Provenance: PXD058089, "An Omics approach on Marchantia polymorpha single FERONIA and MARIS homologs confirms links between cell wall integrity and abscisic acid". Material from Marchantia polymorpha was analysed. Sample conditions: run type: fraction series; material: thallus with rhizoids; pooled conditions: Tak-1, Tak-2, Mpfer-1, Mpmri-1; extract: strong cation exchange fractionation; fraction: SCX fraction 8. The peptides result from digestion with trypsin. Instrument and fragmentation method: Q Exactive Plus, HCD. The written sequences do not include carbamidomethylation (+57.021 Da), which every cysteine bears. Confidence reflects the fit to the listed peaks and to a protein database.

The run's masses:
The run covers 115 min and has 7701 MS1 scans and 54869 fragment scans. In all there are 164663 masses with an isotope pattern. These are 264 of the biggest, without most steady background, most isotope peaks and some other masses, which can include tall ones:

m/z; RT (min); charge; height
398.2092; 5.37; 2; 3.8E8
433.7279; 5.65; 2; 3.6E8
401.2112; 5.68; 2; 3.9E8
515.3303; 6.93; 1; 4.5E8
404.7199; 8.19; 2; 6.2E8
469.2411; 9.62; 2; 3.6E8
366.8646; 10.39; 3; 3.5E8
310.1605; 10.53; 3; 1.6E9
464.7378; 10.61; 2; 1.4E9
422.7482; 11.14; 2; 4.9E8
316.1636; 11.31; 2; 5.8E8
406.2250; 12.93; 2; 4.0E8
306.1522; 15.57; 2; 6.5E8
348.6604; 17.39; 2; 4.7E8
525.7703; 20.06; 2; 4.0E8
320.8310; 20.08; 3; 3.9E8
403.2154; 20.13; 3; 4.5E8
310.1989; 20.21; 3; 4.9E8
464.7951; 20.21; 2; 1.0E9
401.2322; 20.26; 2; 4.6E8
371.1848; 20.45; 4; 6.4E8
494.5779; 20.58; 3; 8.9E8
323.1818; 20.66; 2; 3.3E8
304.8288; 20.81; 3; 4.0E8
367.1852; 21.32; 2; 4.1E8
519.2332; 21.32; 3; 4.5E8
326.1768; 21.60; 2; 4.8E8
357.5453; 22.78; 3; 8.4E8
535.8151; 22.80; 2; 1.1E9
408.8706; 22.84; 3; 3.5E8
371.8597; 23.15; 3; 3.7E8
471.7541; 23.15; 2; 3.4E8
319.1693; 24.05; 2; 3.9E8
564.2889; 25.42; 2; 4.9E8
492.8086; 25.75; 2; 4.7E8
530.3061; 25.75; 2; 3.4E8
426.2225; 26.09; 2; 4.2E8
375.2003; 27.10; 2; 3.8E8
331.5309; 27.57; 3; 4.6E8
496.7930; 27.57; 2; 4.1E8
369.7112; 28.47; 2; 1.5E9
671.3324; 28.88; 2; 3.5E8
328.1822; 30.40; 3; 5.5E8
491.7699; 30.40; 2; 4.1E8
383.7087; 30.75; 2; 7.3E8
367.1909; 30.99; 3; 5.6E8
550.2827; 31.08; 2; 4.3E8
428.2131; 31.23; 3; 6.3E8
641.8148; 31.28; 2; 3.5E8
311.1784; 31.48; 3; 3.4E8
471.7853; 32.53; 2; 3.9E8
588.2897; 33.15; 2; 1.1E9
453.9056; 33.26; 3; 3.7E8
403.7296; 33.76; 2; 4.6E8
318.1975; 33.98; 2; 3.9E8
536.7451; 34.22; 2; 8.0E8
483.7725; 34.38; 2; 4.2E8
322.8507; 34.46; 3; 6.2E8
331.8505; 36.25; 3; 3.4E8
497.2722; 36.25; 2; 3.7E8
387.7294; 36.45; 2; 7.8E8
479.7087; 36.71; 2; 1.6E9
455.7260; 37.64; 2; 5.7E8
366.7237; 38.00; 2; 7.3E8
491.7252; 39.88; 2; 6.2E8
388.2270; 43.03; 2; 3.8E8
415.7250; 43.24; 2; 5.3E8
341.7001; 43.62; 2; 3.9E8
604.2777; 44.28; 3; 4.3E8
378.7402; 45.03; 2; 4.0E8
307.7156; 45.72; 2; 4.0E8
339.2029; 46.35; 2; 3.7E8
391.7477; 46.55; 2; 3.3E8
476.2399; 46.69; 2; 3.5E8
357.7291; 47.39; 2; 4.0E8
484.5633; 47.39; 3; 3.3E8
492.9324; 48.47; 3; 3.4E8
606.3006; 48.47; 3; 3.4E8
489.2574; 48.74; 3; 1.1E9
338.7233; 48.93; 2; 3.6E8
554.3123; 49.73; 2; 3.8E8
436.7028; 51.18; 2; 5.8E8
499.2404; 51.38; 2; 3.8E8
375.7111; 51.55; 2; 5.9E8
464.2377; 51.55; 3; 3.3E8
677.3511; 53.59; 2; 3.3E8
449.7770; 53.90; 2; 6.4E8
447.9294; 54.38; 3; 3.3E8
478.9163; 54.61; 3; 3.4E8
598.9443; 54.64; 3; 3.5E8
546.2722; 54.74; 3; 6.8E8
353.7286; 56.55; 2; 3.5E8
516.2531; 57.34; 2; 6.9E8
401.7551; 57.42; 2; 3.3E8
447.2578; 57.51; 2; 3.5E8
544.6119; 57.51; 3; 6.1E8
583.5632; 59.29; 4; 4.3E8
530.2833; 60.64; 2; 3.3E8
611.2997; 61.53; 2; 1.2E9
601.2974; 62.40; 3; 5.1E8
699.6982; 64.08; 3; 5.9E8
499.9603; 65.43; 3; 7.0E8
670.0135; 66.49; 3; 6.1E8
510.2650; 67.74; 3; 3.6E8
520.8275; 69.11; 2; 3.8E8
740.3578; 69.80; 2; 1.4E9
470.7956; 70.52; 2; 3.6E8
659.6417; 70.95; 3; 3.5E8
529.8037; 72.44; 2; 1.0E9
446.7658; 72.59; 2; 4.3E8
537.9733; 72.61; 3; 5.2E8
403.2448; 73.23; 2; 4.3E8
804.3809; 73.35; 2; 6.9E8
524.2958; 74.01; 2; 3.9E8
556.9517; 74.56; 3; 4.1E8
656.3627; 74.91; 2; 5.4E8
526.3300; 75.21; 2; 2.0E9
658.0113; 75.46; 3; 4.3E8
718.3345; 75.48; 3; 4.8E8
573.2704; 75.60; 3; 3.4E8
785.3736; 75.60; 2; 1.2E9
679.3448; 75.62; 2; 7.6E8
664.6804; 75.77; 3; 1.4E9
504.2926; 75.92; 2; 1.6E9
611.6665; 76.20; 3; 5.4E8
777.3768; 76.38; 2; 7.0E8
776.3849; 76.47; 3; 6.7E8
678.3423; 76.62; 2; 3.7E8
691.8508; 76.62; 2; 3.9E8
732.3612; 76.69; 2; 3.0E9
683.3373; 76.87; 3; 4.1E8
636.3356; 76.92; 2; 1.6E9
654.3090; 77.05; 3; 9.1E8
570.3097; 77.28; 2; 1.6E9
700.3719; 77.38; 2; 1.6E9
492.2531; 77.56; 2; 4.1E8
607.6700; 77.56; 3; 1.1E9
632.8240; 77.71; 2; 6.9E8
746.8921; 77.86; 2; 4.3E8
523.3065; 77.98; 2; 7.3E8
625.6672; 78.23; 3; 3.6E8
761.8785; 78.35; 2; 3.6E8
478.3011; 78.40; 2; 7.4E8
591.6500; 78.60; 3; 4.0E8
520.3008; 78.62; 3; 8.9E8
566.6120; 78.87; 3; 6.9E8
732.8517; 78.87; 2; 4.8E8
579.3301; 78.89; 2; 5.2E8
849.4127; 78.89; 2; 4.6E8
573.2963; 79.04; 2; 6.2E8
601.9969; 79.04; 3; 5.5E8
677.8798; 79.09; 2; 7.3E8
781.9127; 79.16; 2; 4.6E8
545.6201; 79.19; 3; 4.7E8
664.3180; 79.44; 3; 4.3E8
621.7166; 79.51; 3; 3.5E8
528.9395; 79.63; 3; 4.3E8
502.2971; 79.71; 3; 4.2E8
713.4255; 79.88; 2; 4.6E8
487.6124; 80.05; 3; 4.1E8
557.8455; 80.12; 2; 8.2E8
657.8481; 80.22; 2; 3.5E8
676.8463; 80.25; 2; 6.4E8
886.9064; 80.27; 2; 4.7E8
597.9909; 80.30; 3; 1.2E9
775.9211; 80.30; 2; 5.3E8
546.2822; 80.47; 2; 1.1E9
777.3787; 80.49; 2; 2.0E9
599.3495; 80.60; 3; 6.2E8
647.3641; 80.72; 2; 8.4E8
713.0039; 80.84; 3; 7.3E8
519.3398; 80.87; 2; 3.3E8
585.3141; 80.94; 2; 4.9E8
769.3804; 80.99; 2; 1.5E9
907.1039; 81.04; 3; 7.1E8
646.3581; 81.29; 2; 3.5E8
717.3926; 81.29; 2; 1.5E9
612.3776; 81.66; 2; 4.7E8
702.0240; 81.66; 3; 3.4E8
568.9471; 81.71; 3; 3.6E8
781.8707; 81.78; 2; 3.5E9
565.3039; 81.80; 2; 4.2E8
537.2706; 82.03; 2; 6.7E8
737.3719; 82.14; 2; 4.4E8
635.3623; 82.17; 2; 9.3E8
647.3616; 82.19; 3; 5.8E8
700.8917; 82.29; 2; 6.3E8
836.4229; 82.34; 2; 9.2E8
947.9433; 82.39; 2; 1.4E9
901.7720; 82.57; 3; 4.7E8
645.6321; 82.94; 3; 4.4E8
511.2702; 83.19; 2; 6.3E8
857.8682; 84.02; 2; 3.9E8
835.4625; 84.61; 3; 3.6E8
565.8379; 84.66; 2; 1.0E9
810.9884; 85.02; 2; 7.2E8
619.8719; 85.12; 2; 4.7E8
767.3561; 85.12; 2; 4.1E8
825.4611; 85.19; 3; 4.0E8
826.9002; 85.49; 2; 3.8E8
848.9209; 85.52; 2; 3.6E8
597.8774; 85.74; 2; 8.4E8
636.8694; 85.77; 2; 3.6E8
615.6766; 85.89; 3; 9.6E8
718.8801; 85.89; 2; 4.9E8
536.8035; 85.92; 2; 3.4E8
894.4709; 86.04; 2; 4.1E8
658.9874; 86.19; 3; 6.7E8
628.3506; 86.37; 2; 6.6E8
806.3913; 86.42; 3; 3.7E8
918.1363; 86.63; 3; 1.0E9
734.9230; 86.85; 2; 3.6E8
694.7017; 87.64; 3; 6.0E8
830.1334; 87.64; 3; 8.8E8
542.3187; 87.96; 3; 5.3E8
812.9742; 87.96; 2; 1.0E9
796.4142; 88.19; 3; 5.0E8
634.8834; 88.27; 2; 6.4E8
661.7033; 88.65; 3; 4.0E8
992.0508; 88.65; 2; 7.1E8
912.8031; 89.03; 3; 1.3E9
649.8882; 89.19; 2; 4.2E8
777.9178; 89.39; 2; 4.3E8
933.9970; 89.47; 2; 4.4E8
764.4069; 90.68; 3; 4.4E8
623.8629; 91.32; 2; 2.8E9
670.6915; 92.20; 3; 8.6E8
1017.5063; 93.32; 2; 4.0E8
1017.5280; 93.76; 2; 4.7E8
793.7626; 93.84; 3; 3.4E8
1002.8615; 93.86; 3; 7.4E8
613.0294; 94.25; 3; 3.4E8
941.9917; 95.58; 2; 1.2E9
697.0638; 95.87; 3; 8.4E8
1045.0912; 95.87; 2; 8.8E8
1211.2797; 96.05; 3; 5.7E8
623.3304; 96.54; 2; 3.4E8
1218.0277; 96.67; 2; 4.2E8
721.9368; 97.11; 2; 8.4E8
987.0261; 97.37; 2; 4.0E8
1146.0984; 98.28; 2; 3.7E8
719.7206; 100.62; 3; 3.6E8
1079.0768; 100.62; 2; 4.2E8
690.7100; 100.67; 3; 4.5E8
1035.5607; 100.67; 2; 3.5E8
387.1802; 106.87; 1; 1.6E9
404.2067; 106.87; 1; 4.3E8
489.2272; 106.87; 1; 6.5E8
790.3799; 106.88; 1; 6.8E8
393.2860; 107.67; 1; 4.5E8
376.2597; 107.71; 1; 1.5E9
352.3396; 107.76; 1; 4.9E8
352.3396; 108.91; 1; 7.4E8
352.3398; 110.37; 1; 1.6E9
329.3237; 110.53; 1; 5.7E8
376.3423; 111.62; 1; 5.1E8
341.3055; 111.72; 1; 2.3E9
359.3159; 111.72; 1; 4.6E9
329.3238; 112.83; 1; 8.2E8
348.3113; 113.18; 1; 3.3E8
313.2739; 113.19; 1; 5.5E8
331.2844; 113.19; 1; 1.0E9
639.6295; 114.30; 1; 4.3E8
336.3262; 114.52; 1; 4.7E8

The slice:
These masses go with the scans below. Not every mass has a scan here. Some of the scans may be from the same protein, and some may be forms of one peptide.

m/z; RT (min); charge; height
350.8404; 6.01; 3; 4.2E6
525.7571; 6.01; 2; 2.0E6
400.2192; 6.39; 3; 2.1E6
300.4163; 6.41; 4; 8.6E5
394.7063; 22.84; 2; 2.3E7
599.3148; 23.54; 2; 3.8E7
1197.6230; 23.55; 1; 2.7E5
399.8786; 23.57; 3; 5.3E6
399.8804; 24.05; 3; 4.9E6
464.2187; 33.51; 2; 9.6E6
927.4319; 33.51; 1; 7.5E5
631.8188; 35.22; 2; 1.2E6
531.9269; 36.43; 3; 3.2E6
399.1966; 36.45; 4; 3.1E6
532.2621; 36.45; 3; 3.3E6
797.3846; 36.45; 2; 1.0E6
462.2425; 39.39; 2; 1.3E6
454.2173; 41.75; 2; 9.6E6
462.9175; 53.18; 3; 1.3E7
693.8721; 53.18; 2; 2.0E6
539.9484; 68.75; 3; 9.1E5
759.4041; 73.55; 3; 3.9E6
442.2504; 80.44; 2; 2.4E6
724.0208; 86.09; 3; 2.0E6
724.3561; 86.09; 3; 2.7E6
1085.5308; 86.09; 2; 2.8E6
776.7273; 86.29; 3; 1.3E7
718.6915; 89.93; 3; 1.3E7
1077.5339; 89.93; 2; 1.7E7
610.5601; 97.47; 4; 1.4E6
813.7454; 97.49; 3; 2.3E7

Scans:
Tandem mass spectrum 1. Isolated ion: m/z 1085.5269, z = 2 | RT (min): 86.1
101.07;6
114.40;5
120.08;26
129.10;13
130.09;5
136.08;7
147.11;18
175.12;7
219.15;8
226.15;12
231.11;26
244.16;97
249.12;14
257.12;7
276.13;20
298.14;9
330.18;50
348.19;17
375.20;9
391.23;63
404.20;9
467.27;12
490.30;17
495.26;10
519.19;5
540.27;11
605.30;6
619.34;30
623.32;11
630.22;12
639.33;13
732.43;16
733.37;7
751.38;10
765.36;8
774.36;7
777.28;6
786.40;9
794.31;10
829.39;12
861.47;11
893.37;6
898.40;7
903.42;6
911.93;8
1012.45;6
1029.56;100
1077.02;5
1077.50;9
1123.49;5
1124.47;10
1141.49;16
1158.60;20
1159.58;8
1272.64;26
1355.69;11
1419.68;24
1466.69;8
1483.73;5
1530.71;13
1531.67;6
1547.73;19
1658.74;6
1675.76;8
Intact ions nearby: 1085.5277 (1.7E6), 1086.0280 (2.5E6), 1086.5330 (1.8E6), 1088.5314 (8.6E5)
Peak identities: 101.07 immonium Q; 120.08 immonium F; 129.10 y1-H2O; 130.09 y1-NH3; 147.11 y1; 226.15 y2-H2O; 231.11 b2-H2O; 244.16 y2; 249.12 b2; 257.12 int. QQ; 276.13 int. FQ; 298.14 int. EPA; 330.18 b3-H2O; 348.19 b3; 375.20 int. VFQ; 391.23 y3; 467.27 a4; 490.30 y4; 495.26 b4; 519.19 int. QM(ox)NE; 540.27 int. PAEIE; 605.30 b5-H2O; 619.34 y5; 623.32 b5; 639.33 int. PAEIEV; 732.43 y6; 733.37 b6-H2O; 751.38 b6; 765.36 y13-H2O++; 774.36 y13++; 829.39 y14-H2O++; 861.47 y7; 898.40 b7; 903.42 y15-NH3++; 911.93 y15++; 1012.45 b8; 1029.56 y9; 1077.02 prec-NH3++; 1077.50 b9-CH4SO; 1123.49 b9-H2O; 1124.47 b9-NH3; 1141.49 b9; 1158.60 y10; 1272.64 y11; 1355.69 y12-CH4SO; 1419.68 y12; 1483.73 y13-CH4SO; 1530.71 y13-NH3; 1547.73 y13
Proposed peptides: {"FTVFQQM(ox)NEPAEIEVFPK": "very strong"}
From: Dirigent protein (Mp_3g24140, A0AAF6B485)

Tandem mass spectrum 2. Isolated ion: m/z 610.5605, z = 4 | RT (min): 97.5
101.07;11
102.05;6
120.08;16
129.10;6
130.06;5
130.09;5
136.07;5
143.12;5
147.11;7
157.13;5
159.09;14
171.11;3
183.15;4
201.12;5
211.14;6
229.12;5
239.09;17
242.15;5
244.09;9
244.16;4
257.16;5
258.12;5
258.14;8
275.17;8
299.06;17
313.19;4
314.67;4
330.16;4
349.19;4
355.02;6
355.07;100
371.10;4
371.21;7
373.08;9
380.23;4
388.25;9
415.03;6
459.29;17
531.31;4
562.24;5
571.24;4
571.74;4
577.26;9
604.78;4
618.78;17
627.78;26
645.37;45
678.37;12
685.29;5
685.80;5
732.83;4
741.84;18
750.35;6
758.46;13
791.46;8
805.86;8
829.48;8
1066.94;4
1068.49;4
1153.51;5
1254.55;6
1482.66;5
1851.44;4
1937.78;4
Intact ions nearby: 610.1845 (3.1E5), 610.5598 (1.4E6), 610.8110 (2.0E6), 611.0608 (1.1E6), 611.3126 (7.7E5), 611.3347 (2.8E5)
Peak identities: 101.07 immonium Q; 102.05 immonium E; 120.08 immonium F; 129.10 y1-H2O; 130.09 y1-NH3; 143.12 int. AV-CO; 147.11 y1; 159.09 immonium W; 171.11 int. AV; 183.15 a2; 201.12 int. VE-CO; 211.14 b2; 229.12 int. VE; 242.15 int. LQ; 244.09 int. DQ; 257.16 y2-H2O; 258.12 int. WA; 258.14 y2-NH3; 275.17 y2; 313.19 int. QAI; 314.67 y5-NH3++; 330.16 int. VET; 371.21 int. AIW; 388.25 y3; 459.29 y4; 577.26 b10++; 618.78 b11-H2O++; 627.78 b11++; 645.37 y5; 732.83 b13-H2O++; 741.84 b13++; 758.46 y6; 805.86 b14++; 829.48 y7; 1153.51 b10; 1254.55 b11; 1482.66 b13
Proposed peptides: {"LPFDEDHAVETLDQAIWALQK": "very strong"}
From: CREG-like beta-barrel domain-containing protein (Mp_1g14870, A0AAF6AQ98)

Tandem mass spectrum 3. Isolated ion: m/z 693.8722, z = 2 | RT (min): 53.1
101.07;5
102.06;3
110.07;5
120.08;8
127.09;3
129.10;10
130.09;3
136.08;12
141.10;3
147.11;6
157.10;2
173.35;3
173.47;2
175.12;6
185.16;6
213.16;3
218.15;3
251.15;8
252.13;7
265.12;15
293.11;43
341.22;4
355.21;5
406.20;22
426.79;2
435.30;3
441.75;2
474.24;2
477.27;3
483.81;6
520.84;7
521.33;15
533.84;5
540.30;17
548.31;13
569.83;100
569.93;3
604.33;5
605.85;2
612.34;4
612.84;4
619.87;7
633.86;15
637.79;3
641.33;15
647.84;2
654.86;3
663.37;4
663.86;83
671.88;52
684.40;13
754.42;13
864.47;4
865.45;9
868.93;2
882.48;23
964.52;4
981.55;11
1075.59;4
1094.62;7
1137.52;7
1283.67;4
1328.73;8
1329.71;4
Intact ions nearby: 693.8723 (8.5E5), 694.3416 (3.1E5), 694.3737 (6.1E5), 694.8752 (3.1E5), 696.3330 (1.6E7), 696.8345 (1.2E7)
Peak identities: 101.07 immonium Q; 102.06 immonium E; 110.07 immonium H; 129.10 y1-H2O; 130.09 y1-NH3; 136.08 immonium Y; 147.11 y1; 218.15 y2; 265.12 a2; 293.11 b2; 341.22 int. LVQ; 355.21 y3; 406.20 b3; 441.75 y8++; 540.30 y5; 612.34 y11++; 612.84 y11++ isotope; 641.33 y6; 754.42 y7; 864.47 y8-H2O; 865.45 y8-NH3; 882.48 y8; 964.52 y9-NH3; 981.55 y9; 1094.62 y10
Proposed peptides: {"YELVQITNAHAK": "very strong"}
From: Cysteine proteinase inhibitor (AXG93_3292s1030, A0A176VSA1)

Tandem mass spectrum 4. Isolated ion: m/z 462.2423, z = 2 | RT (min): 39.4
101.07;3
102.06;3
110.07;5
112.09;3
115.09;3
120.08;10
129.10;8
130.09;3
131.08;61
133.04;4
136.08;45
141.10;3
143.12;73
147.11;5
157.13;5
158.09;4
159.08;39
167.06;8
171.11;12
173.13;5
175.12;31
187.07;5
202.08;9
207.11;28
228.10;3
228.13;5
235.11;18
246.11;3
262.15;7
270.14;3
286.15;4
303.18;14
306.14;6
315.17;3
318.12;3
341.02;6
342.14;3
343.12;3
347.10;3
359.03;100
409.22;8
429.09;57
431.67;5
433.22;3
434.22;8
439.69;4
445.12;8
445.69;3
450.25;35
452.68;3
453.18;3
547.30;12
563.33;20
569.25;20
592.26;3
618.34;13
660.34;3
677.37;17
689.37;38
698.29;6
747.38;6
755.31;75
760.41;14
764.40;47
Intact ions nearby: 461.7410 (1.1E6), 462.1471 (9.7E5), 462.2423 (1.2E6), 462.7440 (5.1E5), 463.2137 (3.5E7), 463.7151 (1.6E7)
Peak identities: 112.09 immonium R-NH3; 133.04 immonium C(cam); 136.08 immonium Y; 158.09 y1-NH3; 175.12 y1; 207.11 a2; 235.11 b2; 306.14 b3; 318.12 y2-NH3; 434.22 y3; 547.30 y4; 618.34 y5; 689.37 y6; 760.41 y7
Proposed peptides: {"YAAALVCR": "strong"}
From: F-box/LRR-repeat protein 15-like leucin rich repeat domain-containing protein (AXG93_2278s1410, A0A176WHK1)
Another precursor seems to contribute: GIGECFSR, 2+, precursor 463.21. Ions: 171.11 b2; 228.13 b3; 262.15 y2; 409.22 y3; 569.25 y4; 698.29 y5; 755.31 y6

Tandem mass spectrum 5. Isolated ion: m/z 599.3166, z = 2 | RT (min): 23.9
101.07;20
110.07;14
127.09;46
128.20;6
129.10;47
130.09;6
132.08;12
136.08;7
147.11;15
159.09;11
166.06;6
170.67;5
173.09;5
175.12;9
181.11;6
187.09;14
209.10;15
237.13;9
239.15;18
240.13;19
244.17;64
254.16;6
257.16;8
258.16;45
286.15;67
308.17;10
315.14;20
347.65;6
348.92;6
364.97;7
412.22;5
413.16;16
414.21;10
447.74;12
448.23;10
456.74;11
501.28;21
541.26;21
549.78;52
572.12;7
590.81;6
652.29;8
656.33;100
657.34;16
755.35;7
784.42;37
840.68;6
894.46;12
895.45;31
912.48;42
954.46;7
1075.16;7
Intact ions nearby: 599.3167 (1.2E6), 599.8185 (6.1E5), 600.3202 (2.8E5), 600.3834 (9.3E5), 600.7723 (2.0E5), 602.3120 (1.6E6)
Peak identities: 101.07 immonium Q; 129.10 y1-H2O; 130.09 y1-NH3; 147.11 y1; 159.09 immonium W; 244.17 y2; 257.16 int. QK; 258.16 a2; 286.15 b2; 315.14 int. WQ; 412.22 int. KPGE; 413.16 int. PGEE; 414.21 b3; 447.74 y8-H2O++; 448.23 y8-NH3++; 456.74 y8++; 541.26 y5-H2O; 549.78 y9++; 656.33 y6; 784.42 y7; 894.46 y8-H2O; 895.45 y8-NH3; 912.48 y8; 954.46 b8
Proposed peptides: {"VWQKPGEEPK": "very strong"}
From: Cysteine proteinase inhibitor (AXG93_3292s1030, A0A176VSA1)

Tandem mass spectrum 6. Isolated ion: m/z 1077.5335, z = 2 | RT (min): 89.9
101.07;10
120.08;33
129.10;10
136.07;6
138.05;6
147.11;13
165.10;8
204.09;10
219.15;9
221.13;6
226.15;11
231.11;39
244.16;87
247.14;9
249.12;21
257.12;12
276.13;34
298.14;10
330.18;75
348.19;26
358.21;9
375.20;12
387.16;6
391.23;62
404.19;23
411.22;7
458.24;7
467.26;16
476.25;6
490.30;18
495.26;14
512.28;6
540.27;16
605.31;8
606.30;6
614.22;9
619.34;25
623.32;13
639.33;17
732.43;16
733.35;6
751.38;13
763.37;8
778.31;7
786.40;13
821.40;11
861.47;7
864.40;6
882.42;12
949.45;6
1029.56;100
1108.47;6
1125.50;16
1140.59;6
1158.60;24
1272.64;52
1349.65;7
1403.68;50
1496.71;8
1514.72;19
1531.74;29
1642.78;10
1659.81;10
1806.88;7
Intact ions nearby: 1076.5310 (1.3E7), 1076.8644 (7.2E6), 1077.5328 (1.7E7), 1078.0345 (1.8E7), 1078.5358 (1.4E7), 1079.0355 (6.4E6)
Relative to scan 1, the neutral mass is about 15.99 Da lighter. The peaks in common include that scan's y3, y4, y5, y6, y7, y9, y10 and y11. Shifted by that mass: scan 1's b7 to 882.42, b9 to 1125.50, y12 to 1403.68, y13 to 1531.74.
Peak identities: 101.07 immonium Q; 120.08 immonium F; 129.10 y1-H2O; 147.11 y1; 219.15 int. VF-CO; 221.13 a2; 226.15 y2-H2O; 231.11 b2-H2O; 244.16 y2; 247.14 int. VF; 249.12 b2; 257.12 int. QQ; 276.13 int. FQ; 298.14 int. EPA; 330.18 b3-H2O; 348.19 b3; 375.20 int. VFQ; 391.23 y3; 404.19 int. FQQ; 411.22 int. PAEI; 467.26 a4; 476.25 int. TVFQ; 490.30 y4; 495.26 b4; 540.27 int. PAEIE; 605.31 b5-H2O; 619.34 y5; 623.32 b5; 639.33 int. PAEIEV; 732.43 y6; 751.38 b6; 821.40 y14-H2O++; 861.47 y7; 864.40 b7-H2O; 882.42 b7; 1029.56 y9; 1108.47 b9-NH3; 1125.50 b9; 1140.59 y10-H2O; 1158.60 y10; 1272.64 y11; 1403.68 y12; 1514.72 y13-NH3; 1531.74 y13; 1642.78 y14-NH3; 1659.81 y14; 1806.88 y15
Proposed peptides: {"FTVFQQMNEPAEIEVFPK": "very strong"}
From: Dirigent protein (Mp_3g24140, A0AAF6B485)

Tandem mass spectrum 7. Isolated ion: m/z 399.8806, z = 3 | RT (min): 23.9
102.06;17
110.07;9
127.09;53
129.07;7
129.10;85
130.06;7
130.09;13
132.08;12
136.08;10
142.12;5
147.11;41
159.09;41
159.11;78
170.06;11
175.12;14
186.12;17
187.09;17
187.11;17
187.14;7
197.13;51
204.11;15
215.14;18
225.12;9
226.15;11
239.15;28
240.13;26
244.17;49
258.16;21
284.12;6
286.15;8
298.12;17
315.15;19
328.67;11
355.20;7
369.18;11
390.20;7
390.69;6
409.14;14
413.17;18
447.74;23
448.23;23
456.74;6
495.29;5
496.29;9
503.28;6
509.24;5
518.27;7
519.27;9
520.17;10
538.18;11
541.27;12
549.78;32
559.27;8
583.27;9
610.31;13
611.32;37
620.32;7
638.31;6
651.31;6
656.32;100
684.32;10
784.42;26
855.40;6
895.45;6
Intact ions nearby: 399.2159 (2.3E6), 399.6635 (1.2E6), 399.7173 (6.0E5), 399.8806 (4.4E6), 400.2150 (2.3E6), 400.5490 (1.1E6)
The same neutral mass as scan 5, in a different charge state and at about the same time. The peaks in common include that scan's b2, y1, y2, y6, y7, y8++ and y9++.
Peak identities: 102.06 immonium E; 129.10 y1-H2O; 130.09 y1-NH3; 147.11 y1; 159.09 immonium W; 187.11 y3++; 226.15 y2-H2O; 244.17 y2; 258.16 a2; 284.12 int. PGE; 286.15 b2; 328.67 y6++; 355.20 y3-H2O; 413.17 int. PGEE; 447.74 y8-H2O++; 448.23 y8-NH3++; 456.74 y8++; 549.78 y9++; 559.27 y5; 638.31 y6-H2O; 656.32 y6; 784.42 y7; 895.45 y8-NH3
Proposed peptides: {"VWQKPGEEPK": "very strong"}
From: Cysteine proteinase inhibitor (AXG93_3292s1030, A0A176VSA1)

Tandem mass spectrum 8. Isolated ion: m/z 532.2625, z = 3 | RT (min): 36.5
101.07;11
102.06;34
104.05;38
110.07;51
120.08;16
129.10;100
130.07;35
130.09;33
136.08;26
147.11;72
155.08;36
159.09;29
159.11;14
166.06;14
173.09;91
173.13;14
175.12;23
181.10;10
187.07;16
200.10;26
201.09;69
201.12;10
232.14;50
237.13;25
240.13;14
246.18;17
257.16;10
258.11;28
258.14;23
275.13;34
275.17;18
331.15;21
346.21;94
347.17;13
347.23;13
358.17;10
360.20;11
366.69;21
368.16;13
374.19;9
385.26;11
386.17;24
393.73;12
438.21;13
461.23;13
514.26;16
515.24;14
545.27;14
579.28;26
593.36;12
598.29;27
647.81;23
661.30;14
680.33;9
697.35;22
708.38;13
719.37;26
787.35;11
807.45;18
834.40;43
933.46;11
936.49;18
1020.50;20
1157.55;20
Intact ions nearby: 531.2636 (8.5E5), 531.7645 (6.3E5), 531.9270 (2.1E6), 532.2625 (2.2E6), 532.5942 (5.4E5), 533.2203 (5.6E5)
Peak identities: 102.06 immonium E; 110.07 immonium H; 129.10 y1-H2O; 130.09 y1-NH3; 147.11 y1; 159.09 immonium W; 173.09 a2; 201.09 b2; 246.18 y2; 331.15 b6++; 347.23 y3; 374.19 int. VHH; 438.21 b8++; 579.28 y10++; 647.81 y11++; 661.30 b6; 697.35 y12++; 719.37 y6; 834.40 y7; 933.46 y8; 1020.50 y9; 1157.55 y10
Proposed peptides: {"AEVHHSVDGEWTVK with an M+1 precursor": "very strong"}
From: Cysteine proteinase inhibitor (AXG93_3292s1030, A0A176VSA1)

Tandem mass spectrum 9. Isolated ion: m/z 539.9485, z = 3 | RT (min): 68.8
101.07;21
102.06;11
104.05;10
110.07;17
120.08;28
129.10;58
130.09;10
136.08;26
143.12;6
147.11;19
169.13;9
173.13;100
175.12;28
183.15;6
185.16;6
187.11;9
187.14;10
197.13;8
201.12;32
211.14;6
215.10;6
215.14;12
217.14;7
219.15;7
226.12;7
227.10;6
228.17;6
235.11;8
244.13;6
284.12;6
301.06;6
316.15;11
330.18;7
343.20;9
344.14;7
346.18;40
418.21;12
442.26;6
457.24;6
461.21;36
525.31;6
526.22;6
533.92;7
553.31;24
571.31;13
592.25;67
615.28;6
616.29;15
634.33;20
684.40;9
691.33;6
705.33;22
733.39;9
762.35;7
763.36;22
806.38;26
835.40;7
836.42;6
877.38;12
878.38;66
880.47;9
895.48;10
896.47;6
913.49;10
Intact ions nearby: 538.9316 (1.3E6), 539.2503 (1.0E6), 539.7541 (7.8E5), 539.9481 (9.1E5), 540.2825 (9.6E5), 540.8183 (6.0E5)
Peak identities: 101.07 immonium Q; 102.06 immonium E; 104.05 immonium M; 175.12 y1; 211.14 b2-NH3; 228.17 b2; 343.20 b3; 344.14 int. DVE; 346.18 y3; 442.26 b4; 461.21 y4; 571.31 b5; 592.25 y5; 684.40 b6; 705.33 y6; 806.38 y7; 895.48 b8-H2O; 896.47 b8-NH3; 913.49 b8
Proposed peptides: {"VKDVELQTLMDGNR": "very strong"}
From: F-box/LRR-repeat protein 15-like leucin rich repeat domain-containing protein (AXG93_2278s1410, A0A176WHK1)

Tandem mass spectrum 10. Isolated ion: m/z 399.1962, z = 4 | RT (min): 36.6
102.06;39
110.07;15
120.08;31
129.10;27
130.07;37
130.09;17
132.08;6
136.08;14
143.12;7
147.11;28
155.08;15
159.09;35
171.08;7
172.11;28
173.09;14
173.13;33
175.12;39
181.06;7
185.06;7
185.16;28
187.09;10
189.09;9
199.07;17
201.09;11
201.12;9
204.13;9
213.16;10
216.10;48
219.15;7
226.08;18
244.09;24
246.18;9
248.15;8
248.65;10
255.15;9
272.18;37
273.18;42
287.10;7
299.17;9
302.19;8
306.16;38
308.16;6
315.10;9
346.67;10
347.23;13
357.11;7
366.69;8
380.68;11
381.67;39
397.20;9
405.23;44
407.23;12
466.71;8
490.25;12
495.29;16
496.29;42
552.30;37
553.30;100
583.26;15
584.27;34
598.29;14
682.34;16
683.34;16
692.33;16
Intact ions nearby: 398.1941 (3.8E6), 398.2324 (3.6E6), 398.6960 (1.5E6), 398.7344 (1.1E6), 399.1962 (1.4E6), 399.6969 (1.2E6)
Peak identities: 102.06 immonium E; 110.07 immonium H; 129.10 y1-H2O; 130.09 y1-NH3; 147.11 y1; 159.09 immonium W; 173.09 a2; 201.09 b2; 246.18 y2; 347.23 y3; 380.68 b7++; 466.71 b9++
Proposed peptides: {"AEVHHSVDGEWTVK": "strong"}
From: Cysteine proteinase inhibitor (AXG93_3292s1030, A0A176VSA1)

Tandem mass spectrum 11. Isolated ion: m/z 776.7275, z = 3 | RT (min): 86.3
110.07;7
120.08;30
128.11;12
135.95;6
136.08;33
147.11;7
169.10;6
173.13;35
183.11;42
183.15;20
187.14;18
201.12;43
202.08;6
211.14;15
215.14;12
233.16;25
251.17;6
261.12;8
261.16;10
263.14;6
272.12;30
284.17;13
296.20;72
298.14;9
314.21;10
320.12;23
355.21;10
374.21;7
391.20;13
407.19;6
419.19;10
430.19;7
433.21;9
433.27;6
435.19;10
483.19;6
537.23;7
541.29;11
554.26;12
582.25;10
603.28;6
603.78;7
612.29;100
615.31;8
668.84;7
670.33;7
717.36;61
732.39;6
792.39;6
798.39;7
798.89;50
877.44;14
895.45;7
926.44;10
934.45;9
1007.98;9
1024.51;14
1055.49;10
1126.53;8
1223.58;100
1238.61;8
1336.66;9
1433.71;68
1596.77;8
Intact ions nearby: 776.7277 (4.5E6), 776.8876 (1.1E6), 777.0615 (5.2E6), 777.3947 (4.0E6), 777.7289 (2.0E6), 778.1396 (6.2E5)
Peak identities: 110.07 immonium H; 120.08 immonium F; 136.08 immonium Y; 147.11 y1; 169.10 int. PA; 173.13 a2; 183.11 b2-H2O; 183.15 int. PL-CO; 187.14 int. TL-CO; 201.12 b2; 211.14 int. PL; 215.14 int. TL; 233.16 int. LF-CO; 261.12 int. YP; 261.16 int. LF; 263.14 int. VY; 272.12 int. GDV; 284.17 y2; 296.20 b3-H2O; 298.14 int. PAE; 314.21 b3; 320.12 int. FGD; 355.21 y3; 374.21 int. YPL; 419.19 int. FGDV; 435.19 int. GDVY; 541.29 y4; 554.26 int. PAEQQ; 603.28 y10-H2O++; 603.78 y10-NH3++; 612.29 y10++; 615.31 b6-H2O; 668.84 y11++; 670.33 y5; 717.36 y12++; 732.39 b7; 798.39 y6; 798.89 y13++; 877.44 b8-H2O; 895.45 b8; 926.44 y7; 934.45 y16++; 1007.98 y17++; 1055.49 y8; 1126.53 y9; 1223.58 y10; 1336.66 y11; 1433.71 y12; 1596.77 y13
Proposed peptides: {"VTLFGDVYPLPAEQQEWAHK": "very strong"}
From: CREG-like beta-barrel domain-containing protein (Mp_1g14870, A0AAF6AQ98)

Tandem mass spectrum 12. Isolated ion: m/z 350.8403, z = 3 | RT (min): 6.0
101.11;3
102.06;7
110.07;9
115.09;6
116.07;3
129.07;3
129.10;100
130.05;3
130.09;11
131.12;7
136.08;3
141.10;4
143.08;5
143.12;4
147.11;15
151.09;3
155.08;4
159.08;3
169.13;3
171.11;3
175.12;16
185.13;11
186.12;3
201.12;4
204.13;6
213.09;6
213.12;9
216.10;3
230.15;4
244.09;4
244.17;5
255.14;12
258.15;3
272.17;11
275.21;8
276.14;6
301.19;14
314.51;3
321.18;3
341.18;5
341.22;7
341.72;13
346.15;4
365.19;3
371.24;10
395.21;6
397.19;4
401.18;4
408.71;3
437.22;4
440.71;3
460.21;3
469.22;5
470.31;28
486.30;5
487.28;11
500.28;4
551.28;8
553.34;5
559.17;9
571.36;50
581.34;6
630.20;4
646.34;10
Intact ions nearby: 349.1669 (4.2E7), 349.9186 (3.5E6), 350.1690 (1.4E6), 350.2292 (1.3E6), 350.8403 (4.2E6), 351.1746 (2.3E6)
Peak identities: 101.11 immonium K; 129.10 y1-H2O; 130.09 y1-NH3; 143.12 a2; 147.11 y1; 171.11 b2; 186.12 y2-H2O; 204.13 y2; 230.15 a3; 301.19 y3; 341.18 b4-CH4SO; 365.19 y7-CH4SO++; 397.19 y7++; 408.71 y8-CH4SO++; 437.22 y9-CH4SO++; 440.71 y8++; 460.21 y9-H2O++; 469.22 y9++; 486.30 y5; 646.34 y6
Proposed peptides: {"LGSM(ox)CGKPGK": "very strong"}
From: Cysteine proteinase inhibitor (AXG93_3292s1030, A0A176VSA1)

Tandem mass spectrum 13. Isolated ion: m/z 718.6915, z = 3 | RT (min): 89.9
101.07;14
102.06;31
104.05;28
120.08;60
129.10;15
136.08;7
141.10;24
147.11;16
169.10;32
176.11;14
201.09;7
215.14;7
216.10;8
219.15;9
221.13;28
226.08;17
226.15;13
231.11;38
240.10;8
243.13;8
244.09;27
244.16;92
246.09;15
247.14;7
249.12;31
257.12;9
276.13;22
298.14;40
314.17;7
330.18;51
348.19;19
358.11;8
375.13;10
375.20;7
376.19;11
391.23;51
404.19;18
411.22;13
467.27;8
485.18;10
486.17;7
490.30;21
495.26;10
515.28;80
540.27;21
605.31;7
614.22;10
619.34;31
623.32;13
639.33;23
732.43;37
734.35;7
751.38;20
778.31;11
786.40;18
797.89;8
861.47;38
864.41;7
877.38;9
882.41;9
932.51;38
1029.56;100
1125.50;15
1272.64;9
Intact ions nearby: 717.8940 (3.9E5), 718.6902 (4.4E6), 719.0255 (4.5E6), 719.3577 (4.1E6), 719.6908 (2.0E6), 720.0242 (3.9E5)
The same neutral mass as scan 6, in a different charge state and at about the same time. The peaks in common include that scan's y2, y3, y4, y5, y6, y7, y9 and y11.
Peak identities: 101.07 immonium Q; 102.06 immonium E; 104.05 immonium M; 120.08 immonium F; 129.10 y1-H2O; 141.10 int. PA-CO; 147.11 y1; 169.10 int. PA; 201.09 int. AE; 215.14 int. EI-CO; 216.10 int. NE-CO; 219.15 int. VF-CO; 221.13 a2; 226.08 int. NE-H2O; 226.15 y2-H2O; 231.11 b2-H2O; 243.13 int. EI; 244.09 int. NE; 244.16 y2; 246.09 int. MN; 247.14 int. VF; 249.12 b2; 257.12 int. QQ; 276.13 int. FQ; 298.14 int. EPA; 314.17 int. AEI; 330.18 b3-H2O; 348.19 b3; 375.13 int. MNE; 375.20 int. VFQ; 391.23 y3; 404.19 int. FQQ; 411.22 int. PAEI; 467.27 a4; 490.30 y4; 495.26 b4; 515.28 y9++; 540.27 int. PAEIE; 605.31 b5-H2O; 619.34 y5; 623.32 b5; 639.33 int. PAEIEV; 732.43 y6; 734.35 b6-NH3; 751.38 b6; 861.47 y7; 864.41 b7-H2O; 882.41 b7; 932.51 y8; 1029.56 y9; 1125.50 b9; 1272.64 y11
Proposed peptides: {"FTVFQQMNEPAEIEVFPK": "very strong"}
From: Dirigent protein (Mp_3g24140, A0AAF6B485)

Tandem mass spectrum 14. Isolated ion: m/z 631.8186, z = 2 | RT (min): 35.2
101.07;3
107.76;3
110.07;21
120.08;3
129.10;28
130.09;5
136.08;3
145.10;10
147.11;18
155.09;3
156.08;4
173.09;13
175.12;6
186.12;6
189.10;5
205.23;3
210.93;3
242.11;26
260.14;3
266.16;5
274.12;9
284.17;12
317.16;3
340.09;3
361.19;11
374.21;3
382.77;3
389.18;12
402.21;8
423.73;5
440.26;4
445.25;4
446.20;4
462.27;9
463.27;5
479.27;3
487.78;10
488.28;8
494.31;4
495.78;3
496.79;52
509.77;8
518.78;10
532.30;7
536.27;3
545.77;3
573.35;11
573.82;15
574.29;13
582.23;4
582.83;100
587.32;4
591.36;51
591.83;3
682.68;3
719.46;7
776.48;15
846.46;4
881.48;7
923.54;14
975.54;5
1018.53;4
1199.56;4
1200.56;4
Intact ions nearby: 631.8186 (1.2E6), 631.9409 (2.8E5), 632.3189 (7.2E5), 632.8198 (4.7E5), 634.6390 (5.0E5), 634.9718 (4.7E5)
Peak identities: 129.10 y1-H2O; 130.09 y1-NH3; 147.11 y1; 260.14 b2; 317.16 y5++; 361.19 a3; 389.18 b3; 446.20 b4
Proposed peptides: {"KMEGLADEIEK": "weak"}
From: FAD-binding domain-containing protein (AXG93_3102s1080, A0A176WA36), if the peptide is right

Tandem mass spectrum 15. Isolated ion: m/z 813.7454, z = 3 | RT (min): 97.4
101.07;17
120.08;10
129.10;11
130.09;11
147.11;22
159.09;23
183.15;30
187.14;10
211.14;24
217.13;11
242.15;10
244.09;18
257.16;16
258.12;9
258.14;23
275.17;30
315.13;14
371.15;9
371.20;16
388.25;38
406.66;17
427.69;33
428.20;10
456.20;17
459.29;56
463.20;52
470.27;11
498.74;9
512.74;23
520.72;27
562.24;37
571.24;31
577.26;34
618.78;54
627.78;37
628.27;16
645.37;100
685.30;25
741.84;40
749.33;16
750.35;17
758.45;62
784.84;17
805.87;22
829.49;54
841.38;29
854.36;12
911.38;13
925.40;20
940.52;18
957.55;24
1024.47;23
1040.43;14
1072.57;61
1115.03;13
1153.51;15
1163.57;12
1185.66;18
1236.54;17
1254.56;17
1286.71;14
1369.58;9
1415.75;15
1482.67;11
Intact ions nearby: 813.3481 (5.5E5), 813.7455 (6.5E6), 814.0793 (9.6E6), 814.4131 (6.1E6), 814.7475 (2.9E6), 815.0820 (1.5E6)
Same neutral mass as scan 2, at another charge and at about the same time. Recurring here: that scan's b14++, y1, y2, y3, y4, y5, y6 and y7.
Peak identities: 101.07 immonium Q; 120.08 immonium F; 129.10 y1-H2O; 130.09 y1-NH3; 147.11 y1; 159.09 immonium W; 183.15 a2; 211.14 b2; 242.15 int. LQ; 244.09 int. DQ; 257.16 y2-H2O; 258.12 int. WA; 258.14 y2-NH3; 275.17 y2; 315.13 int. DQA; 371.20 int. AIW; 388.25 y3; 427.69 b7++; 459.29 y4; 463.20 b8++; 512.74 b9++; 577.26 b10++; 618.78 b11-H2O++; 627.78 b11++; 645.37 y5; 741.84 b13++; 758.45 y6; 805.87 b14++; 829.49 y7; 841.38 b15++; 854.36 b7; 925.40 b8; 940.52 y8-NH3; 957.55 y8; 1024.47 b9; 1072.57 y9; 1115.03 y19++; 1153.51 b10; 1163.57 y20++; 1185.66 y10; 1236.54 b11-H2O; 1254.56 b11; 1286.71 y11; 1415.75 y12; 1482.67 b13
Proposed peptides: {"LPFDEDHAVETLDQAIWALQK": "very strong"}
From: CREG-like beta-barrel domain-containing protein (Mp_1g14870, A0AAF6AQ98)

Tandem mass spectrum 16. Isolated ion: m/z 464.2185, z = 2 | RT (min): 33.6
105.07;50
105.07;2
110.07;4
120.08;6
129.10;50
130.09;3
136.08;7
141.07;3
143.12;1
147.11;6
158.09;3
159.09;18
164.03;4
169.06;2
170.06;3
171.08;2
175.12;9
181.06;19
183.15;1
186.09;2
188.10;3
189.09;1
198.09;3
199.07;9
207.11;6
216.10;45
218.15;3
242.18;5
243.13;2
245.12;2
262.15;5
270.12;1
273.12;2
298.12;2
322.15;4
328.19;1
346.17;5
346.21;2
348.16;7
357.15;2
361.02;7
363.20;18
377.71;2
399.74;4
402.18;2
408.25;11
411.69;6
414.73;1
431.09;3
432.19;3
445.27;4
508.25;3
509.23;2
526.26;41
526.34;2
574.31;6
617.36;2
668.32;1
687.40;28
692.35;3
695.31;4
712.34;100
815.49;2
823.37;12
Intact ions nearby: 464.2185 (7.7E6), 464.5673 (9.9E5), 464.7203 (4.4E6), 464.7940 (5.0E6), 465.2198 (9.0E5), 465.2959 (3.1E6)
Peak identities: 136.08 immonium Y; 158.09 y1-NH3; 159.09 immonium W; 171.08 int. TS-H2O; 175.12 y1; 188.10 a2; 189.09 int. TS; 198.09 b2-H2O; 199.07 b2-NH3; 216.10 b2; 245.12 y2-NH3; 262.15 y2; 346.17 y3-NH3; 348.16 y5-NH3++; 363.20 y3; 402.18 b3; 411.69 y6-H2O++; 508.25 y4-H2O; 509.23 y4-NH3; 526.26 y4; 695.31 y5-NH3; 712.34 y5; 823.37 y6-NH3
Proposed peptides: {"SQWYTSR": "very strong"}
From: Dirigent protein (Mp_3g24140, A0AAF6B485)

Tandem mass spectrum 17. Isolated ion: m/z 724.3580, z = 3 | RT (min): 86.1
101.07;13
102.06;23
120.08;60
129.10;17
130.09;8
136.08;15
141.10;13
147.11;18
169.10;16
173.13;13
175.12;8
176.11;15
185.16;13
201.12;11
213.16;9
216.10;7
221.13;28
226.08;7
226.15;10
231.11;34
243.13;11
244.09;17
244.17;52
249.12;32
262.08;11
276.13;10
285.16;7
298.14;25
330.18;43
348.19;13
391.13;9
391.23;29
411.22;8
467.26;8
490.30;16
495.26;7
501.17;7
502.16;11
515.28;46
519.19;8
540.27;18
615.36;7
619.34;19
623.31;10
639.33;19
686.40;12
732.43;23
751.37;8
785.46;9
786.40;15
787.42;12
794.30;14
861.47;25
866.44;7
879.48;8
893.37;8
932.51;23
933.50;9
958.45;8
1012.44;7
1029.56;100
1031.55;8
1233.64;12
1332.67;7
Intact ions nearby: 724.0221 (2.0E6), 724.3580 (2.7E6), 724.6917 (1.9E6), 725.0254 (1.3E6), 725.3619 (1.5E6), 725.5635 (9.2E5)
Peak identities: 101.07 immonium Q; 102.06 immonium E; 120.08 immonium F; 129.10 y1-H2O; 130.09 y1-NH3; 141.10 int. PA-CO; 147.11 y1; 169.10 int. PA; 173.13 int. TV-CO; 201.12 int. TV; 216.10 int. NE-CO; 221.13 a2; 226.08 int. NE-H2O; 226.15 y2-H2O; 231.11 b2-H2O; 243.13 int. EI; 244.09 int. NE; 244.17 y2; 249.12 b2; 262.08 int. M(ox)N; 276.13 int. FQ; 298.14 int. EPA; 330.18 b3-H2O; 348.19 b3; 391.13 int. M(ox)NE; 391.23 y3; 411.22 int. PAEI; 467.26 a4; 490.30 y4; 495.26 b4; 515.28 y9++; 519.19 int. QM(ox)NE; 540.27 int. PAEIE; 619.34 y5; 623.31 b5; 639.33 int. PAEIEV; 732.43 y6; 751.37 b6; 861.47 y7; 932.51 y8; 1029.56 y9
Proposed peptides: {"FTVFQQM(ox)NEPAEIEVFPK with an M+1 precursor": "very strong"}
From: Dirigent protein (Mp_3g24140, A0AAF6B485)

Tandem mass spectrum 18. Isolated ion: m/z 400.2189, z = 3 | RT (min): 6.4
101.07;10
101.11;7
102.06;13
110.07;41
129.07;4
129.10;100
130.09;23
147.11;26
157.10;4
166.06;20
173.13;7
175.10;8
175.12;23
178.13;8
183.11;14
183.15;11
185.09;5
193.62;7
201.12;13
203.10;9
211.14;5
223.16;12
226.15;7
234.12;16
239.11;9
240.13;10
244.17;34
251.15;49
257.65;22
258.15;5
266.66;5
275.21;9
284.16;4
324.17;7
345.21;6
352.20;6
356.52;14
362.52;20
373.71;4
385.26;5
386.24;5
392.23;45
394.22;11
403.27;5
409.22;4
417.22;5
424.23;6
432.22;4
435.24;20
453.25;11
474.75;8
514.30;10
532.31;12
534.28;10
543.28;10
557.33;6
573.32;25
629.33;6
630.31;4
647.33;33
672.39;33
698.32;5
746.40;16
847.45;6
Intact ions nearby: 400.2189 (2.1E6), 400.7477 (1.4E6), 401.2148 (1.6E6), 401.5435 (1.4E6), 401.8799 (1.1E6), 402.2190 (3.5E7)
Peak identities: 101.07 immonium Q; 101.11 immonium K; 102.06 immonium E; 110.07 immonium H; 129.10 y1-H2O; 130.09 y1-NH3; 147.11 y1; 173.13 int. TV-CO; 183.11 int. TV-H2O; 185.09 int. TT-H2O; 193.62 y3-NH3++; 201.12 int. TV; 203.10 int. TT; 223.16 a2; 239.11 int. HT; 251.15 b2; 257.65 y4-H2O++; 266.66 y4++; 275.21 y2; 324.17 y5++; 352.20 b3; 362.52 y9+++; 373.71 y6++; 385.26 y3-H2O; 386.24 y3-NH3; 394.22 prec-H2O+++; 403.27 y3; 424.23 y7++; 435.24 b4-H2O; 453.25 b4; 474.75 y8++; 514.30 y4-H2O; 532.31 y4; 534.28 y9-H2O++; 543.28 y9++; 629.33 y5-H2O; 630.31 y5-NH3; 647.33 y5; 746.40 y6; 847.45 y7
Proposed peptides: {"LHTTVDEQKK": "very strong"}
From: Uncharacterized protein (AXG93_4295s1580, A0A176WCU8)

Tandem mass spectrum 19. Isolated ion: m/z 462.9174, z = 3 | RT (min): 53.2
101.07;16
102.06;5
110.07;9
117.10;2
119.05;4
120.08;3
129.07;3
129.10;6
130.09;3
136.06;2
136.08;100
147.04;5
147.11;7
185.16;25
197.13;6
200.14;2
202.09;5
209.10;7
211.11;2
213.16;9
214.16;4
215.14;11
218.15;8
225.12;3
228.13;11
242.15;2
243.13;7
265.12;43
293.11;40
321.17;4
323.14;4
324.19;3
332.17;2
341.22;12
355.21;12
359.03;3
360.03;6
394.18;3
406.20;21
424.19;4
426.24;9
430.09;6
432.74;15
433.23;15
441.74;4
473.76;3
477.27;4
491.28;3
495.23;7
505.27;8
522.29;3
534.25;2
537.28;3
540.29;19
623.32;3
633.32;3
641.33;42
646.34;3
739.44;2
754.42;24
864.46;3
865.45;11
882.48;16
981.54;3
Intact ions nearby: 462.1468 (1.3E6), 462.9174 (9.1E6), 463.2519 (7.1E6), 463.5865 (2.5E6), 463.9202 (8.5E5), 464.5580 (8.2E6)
The same neutral mass as scan 3, at another charge and at about the same time. Recurring here: scan 3's y2, y3, y5, y6, y7, y8, y8++ and y9.
Peak identities: 101.07 immonium Q; 102.06 immonium E; 110.07 immonium H; 129.10 y1-H2O; 130.09 y1-NH3; 136.08 immonium Y; 147.11 y1; 185.16 int. LV-CO; 197.13 int. IT-H2O; 200.14 y2-H2O; 209.10 int. AH; 213.16 int. LV; 214.16 int. QI-CO; 215.14 int. IT; 218.15 y2; 225.12 int. EL-H2O; 228.13 int. VQ; 242.15 int. QI; 243.13 int. EL; 265.12 a2; 293.11 b2; 321.17 y6++; 323.14 int. NAH; 341.22 int. LVQ; 355.21 y3; 394.18 int. NAHA; 406.20 b3; 424.19 int. TNAH; 426.24 y4; 432.74 y8-H2O++; 433.23 y8-NH3++; 441.74 y8++; 477.27 a4; 491.28 y9++; 505.27 b4; 540.29 y5; 623.32 y6-H2O; 633.32 b5; 641.33 y6; 754.42 y7; 864.46 y8-H2O; 865.45 y8-NH3; 882.48 y8; 981.54 y9
Proposed peptides: {"YELVQITNAHAK": "very strong"}
From: Cysteine proteinase inhibitor (AXG93_3292s1030, A0A176VSA1)

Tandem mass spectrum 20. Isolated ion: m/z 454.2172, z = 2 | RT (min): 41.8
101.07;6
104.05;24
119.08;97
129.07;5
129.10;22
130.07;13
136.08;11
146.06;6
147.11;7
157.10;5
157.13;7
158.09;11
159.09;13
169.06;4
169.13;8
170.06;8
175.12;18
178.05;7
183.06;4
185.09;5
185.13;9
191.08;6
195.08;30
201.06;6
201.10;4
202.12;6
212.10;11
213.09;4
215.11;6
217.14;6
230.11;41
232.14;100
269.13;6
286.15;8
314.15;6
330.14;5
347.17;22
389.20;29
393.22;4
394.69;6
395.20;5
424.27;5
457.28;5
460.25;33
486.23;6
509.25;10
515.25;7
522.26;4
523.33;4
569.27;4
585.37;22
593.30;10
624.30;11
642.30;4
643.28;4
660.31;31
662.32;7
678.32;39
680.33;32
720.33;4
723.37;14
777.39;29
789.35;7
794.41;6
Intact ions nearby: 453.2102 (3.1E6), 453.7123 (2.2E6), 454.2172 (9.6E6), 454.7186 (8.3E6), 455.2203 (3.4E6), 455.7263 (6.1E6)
Peak identities: no ion series assigned
Proposed peptides: none found

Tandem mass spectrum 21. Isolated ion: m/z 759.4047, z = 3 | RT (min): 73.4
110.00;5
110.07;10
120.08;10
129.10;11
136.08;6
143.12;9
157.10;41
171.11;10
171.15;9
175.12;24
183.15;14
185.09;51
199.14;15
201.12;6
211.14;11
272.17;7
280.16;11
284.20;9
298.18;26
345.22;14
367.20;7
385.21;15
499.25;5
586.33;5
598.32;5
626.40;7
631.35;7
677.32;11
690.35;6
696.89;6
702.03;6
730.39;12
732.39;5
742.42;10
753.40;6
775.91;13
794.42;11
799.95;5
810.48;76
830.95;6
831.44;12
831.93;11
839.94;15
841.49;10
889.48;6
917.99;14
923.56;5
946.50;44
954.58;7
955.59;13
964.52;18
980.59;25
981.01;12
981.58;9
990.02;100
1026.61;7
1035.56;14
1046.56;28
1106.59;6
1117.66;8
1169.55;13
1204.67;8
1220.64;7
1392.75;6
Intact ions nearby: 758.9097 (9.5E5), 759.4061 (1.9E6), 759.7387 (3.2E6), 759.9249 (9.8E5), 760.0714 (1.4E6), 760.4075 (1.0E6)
Peak identities: 110.07 immonium H; 143.12 int. GL-CO; 157.10 a2; 171.11 int. GL; 175.12 y1; 183.15 int. PI-CO; 185.09 b2; 201.12 int. IS; 211.14 int. PI; 280.16 b3-H2O; 284.20 int. IAV; 298.18 b3; 345.22 y3; 367.20 b4-H2O; 385.21 b4; 499.25 b6; 598.32 b7; 626.40 y6; 677.32 b15++; 696.89 y14++; 730.39 y23+++; 753.40 prec-H2O+++; 775.91 y16++; 810.48 y8; 830.95 y17-H2O++; 831.44 y17-NH3++; 839.94 y17++; 889.48 y18++; 917.99 y19++; 923.56 y9; 946.50 y20++; 980.59 y10; 981.01 y21-H2O++; 990.02 y21++; 1046.56 y22++; 1117.66 y11; 1204.67 y12; 1392.75 y14
Proposed peptides: {"SPISGGVQSATSSHGLPSPAIAVR": "very strong"}
From: CREG-like beta-barrel domain-containing protein (Mp_1g14870, A0AAF6AQ98)

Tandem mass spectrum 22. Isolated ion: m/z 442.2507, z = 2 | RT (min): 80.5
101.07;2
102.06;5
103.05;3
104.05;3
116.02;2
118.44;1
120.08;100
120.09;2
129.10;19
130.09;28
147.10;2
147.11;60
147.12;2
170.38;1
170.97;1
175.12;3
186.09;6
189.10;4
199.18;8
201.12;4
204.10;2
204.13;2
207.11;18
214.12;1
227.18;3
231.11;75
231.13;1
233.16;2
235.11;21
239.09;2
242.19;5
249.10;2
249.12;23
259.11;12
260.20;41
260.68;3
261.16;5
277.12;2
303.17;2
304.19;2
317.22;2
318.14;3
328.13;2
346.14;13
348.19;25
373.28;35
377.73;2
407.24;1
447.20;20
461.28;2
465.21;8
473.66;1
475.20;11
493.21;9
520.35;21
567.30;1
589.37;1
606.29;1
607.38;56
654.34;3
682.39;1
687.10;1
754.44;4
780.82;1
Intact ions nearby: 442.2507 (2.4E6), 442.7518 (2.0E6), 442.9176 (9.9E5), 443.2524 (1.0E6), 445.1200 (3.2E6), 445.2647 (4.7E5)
Peak identities: 102.06 a1; 120.08 immonium F; 129.10 y1-H2O; 130.09 y1-NH3; 147.11 y1; 199.18 int. LI-CO; 207.11 int. FS-CO; 227.18 int. LI; 233.16 int. FL-CO; 235.11 int. FS; 242.19 y2-H2O; 249.12 a2; 259.11 b2-H2O; 260.20 y2; 260.68 y4++; 261.16 int. FL; 277.12 b2; 304.19 y5++; 346.14 b3-H2O; 348.19 int. SFL; 373.28 y3; 377.73 y6++; 461.28 int. SFLI; 493.21 b4-H2O; 520.35 y4; 589.37 y5-H2O; 606.29 b5-H2O; 607.38 y5; 754.44 y6
Proposed peptides: {"EFSFLIK": "very strong"}
From: F-box/LRR-repeat protein 15-like leucin rich repeat domain-containing protein (AXG93_2278s1410, A0A176WHK1)

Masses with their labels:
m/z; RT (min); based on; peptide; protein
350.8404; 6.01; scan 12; LGSM(ox)CGKPGK; Cysteine proteinase inhibitor (A0A176VSA1)
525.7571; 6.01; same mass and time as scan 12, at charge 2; LGSM(ox)CGKPGK; Cysteine proteinase inhibitor (A0A176VSA1)
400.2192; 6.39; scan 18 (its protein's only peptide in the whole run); LHTTVDEQKK; Uncharacterized protein (A0A176WCU8) (rests on one peptide)
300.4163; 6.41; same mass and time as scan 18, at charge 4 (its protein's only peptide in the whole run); LHTTVDEQKK; Uncharacterized protein (A0A176WCU8) (rests on one peptide)
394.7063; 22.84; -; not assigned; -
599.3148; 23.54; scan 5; VWQKPGEEPK; Cysteine proteinase inhibitor (A0A176VSA1)
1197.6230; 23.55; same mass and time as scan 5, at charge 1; VWQKPGEEPK; Cysteine proteinase inhibitor (A0A176VSA1)
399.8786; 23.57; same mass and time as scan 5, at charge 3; VWQKPGEEPK; Cysteine proteinase inhibitor (A0A176VSA1)
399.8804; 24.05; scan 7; VWQKPGEEPK; Cysteine proteinase inhibitor (A0A176VSA1)
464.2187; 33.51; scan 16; SQWYTSR; Dirigent protein (A0AAF6B485)
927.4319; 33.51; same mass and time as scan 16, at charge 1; SQWYTSR; Dirigent protein (A0AAF6B485)
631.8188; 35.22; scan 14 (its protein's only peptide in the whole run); KMEGLADEIEK (only a guess); FAD-binding domain-containing protein (A0A176WA36), if the peptide is right (rests on one peptide)
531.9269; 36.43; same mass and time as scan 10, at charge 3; AEVHHSVDGEWTVK; Cysteine proteinase inhibitor (A0A176VSA1)
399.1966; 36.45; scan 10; AEVHHSVDGEWTVK; Cysteine proteinase inhibitor (A0A176VSA1)
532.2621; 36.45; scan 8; AEVHHSVDGEWTVK with an M+1 precursor; Cysteine proteinase inhibitor (A0A176VSA1)
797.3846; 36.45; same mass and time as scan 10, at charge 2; AEVHHSVDGEWTVK; Cysteine proteinase inhibitor (A0A176VSA1)
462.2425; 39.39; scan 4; YAAALVCR; F-box/LRR-repeat protein 15-like leucin rich repeat domain-containing protein (A0A176WHK1)
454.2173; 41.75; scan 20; not assigned; -
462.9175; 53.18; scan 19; YELVQITNAHAK; Cysteine proteinase inhibitor (A0A176VSA1)
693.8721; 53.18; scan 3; YELVQITNAHAK; Cysteine proteinase inhibitor (A0A176VSA1)
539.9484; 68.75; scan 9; VKDVELQTLMDGNR; F-box/LRR-repeat protein 15-like leucin rich repeat domain-containing protein (A0A176WHK1)
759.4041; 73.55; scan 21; SPISGGVQSATSSHGLPSPAIAVR; CREG-like beta-barrel domain-containing protein (A0AAF6AQ98)
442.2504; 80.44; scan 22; EFSFLIK; F-box/LRR-repeat protein 15-like leucin rich repeat domain-containing protein (A0A176WHK1)
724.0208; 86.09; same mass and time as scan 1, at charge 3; FTVFQQM(ox)NEPAEIEVFPK; Dirigent protein (A0AAF6B485)
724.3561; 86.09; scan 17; FTVFQQM(ox)NEPAEIEVFPK with an M+1 precursor; Dirigent protein (A0AAF6B485)
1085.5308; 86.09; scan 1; FTVFQQM(ox)NEPAEIEVFPK; Dirigent protein (A0AAF6B485)
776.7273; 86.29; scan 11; VTLFGDVYPLPAEQQEWAHK; CREG-like beta-barrel domain-containing protein (A0AAF6AQ98)
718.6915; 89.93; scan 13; FTVFQQMNEPAEIEVFPK; Dirigent protein (A0AAF6B485)
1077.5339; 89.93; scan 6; FTVFQQMNEPAEIEVFPK; Dirigent protein (A0AAF6B485)
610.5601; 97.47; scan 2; LPFDEDHAVETLDQAIWALQK; CREG-like beta-barrel domain-containing protein (A0AAF6AQ98)
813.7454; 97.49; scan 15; LPFDEDHAVETLDQAIWALQK; CREG-like beta-barrel domain-containing protein (A0AAF6AQ98)

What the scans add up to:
- Scans 1, 6, 13, 16 and 17: 2 peptides of Dirigent protein (Mp_3g24140, A0AAF6B485). These scans cover residues 36-53 and 119-125 of its 171 residues.
- Scans 2, 11, 15 and 21: 3 peptides of CREG-like beta-barrel domain-containing protein (Mp_1g14870, A0AAF6AQ98). These scans cover residues 170-193, 271-290 and 401-421 of its 433 residues.
- Scans 3, 5, 7, 8, 10, 12 and 19: 4 peptides of Cysteine proteinase inhibitor (AXG93_3292s1030, A0A176VSA1). These scans cover residues 78-87, 139-150, 167-176 and 198-211 of its 216 residues.
- Scans 4, 9 and 22: 3 peptides of F-box/LRR-repeat protein 15-like leucin rich repeat domain-containing protein (AXG93_2278s1410, A0A176WHK1). These scans cover residues 34-41, 286-292 and 371-384 of its 622 residues.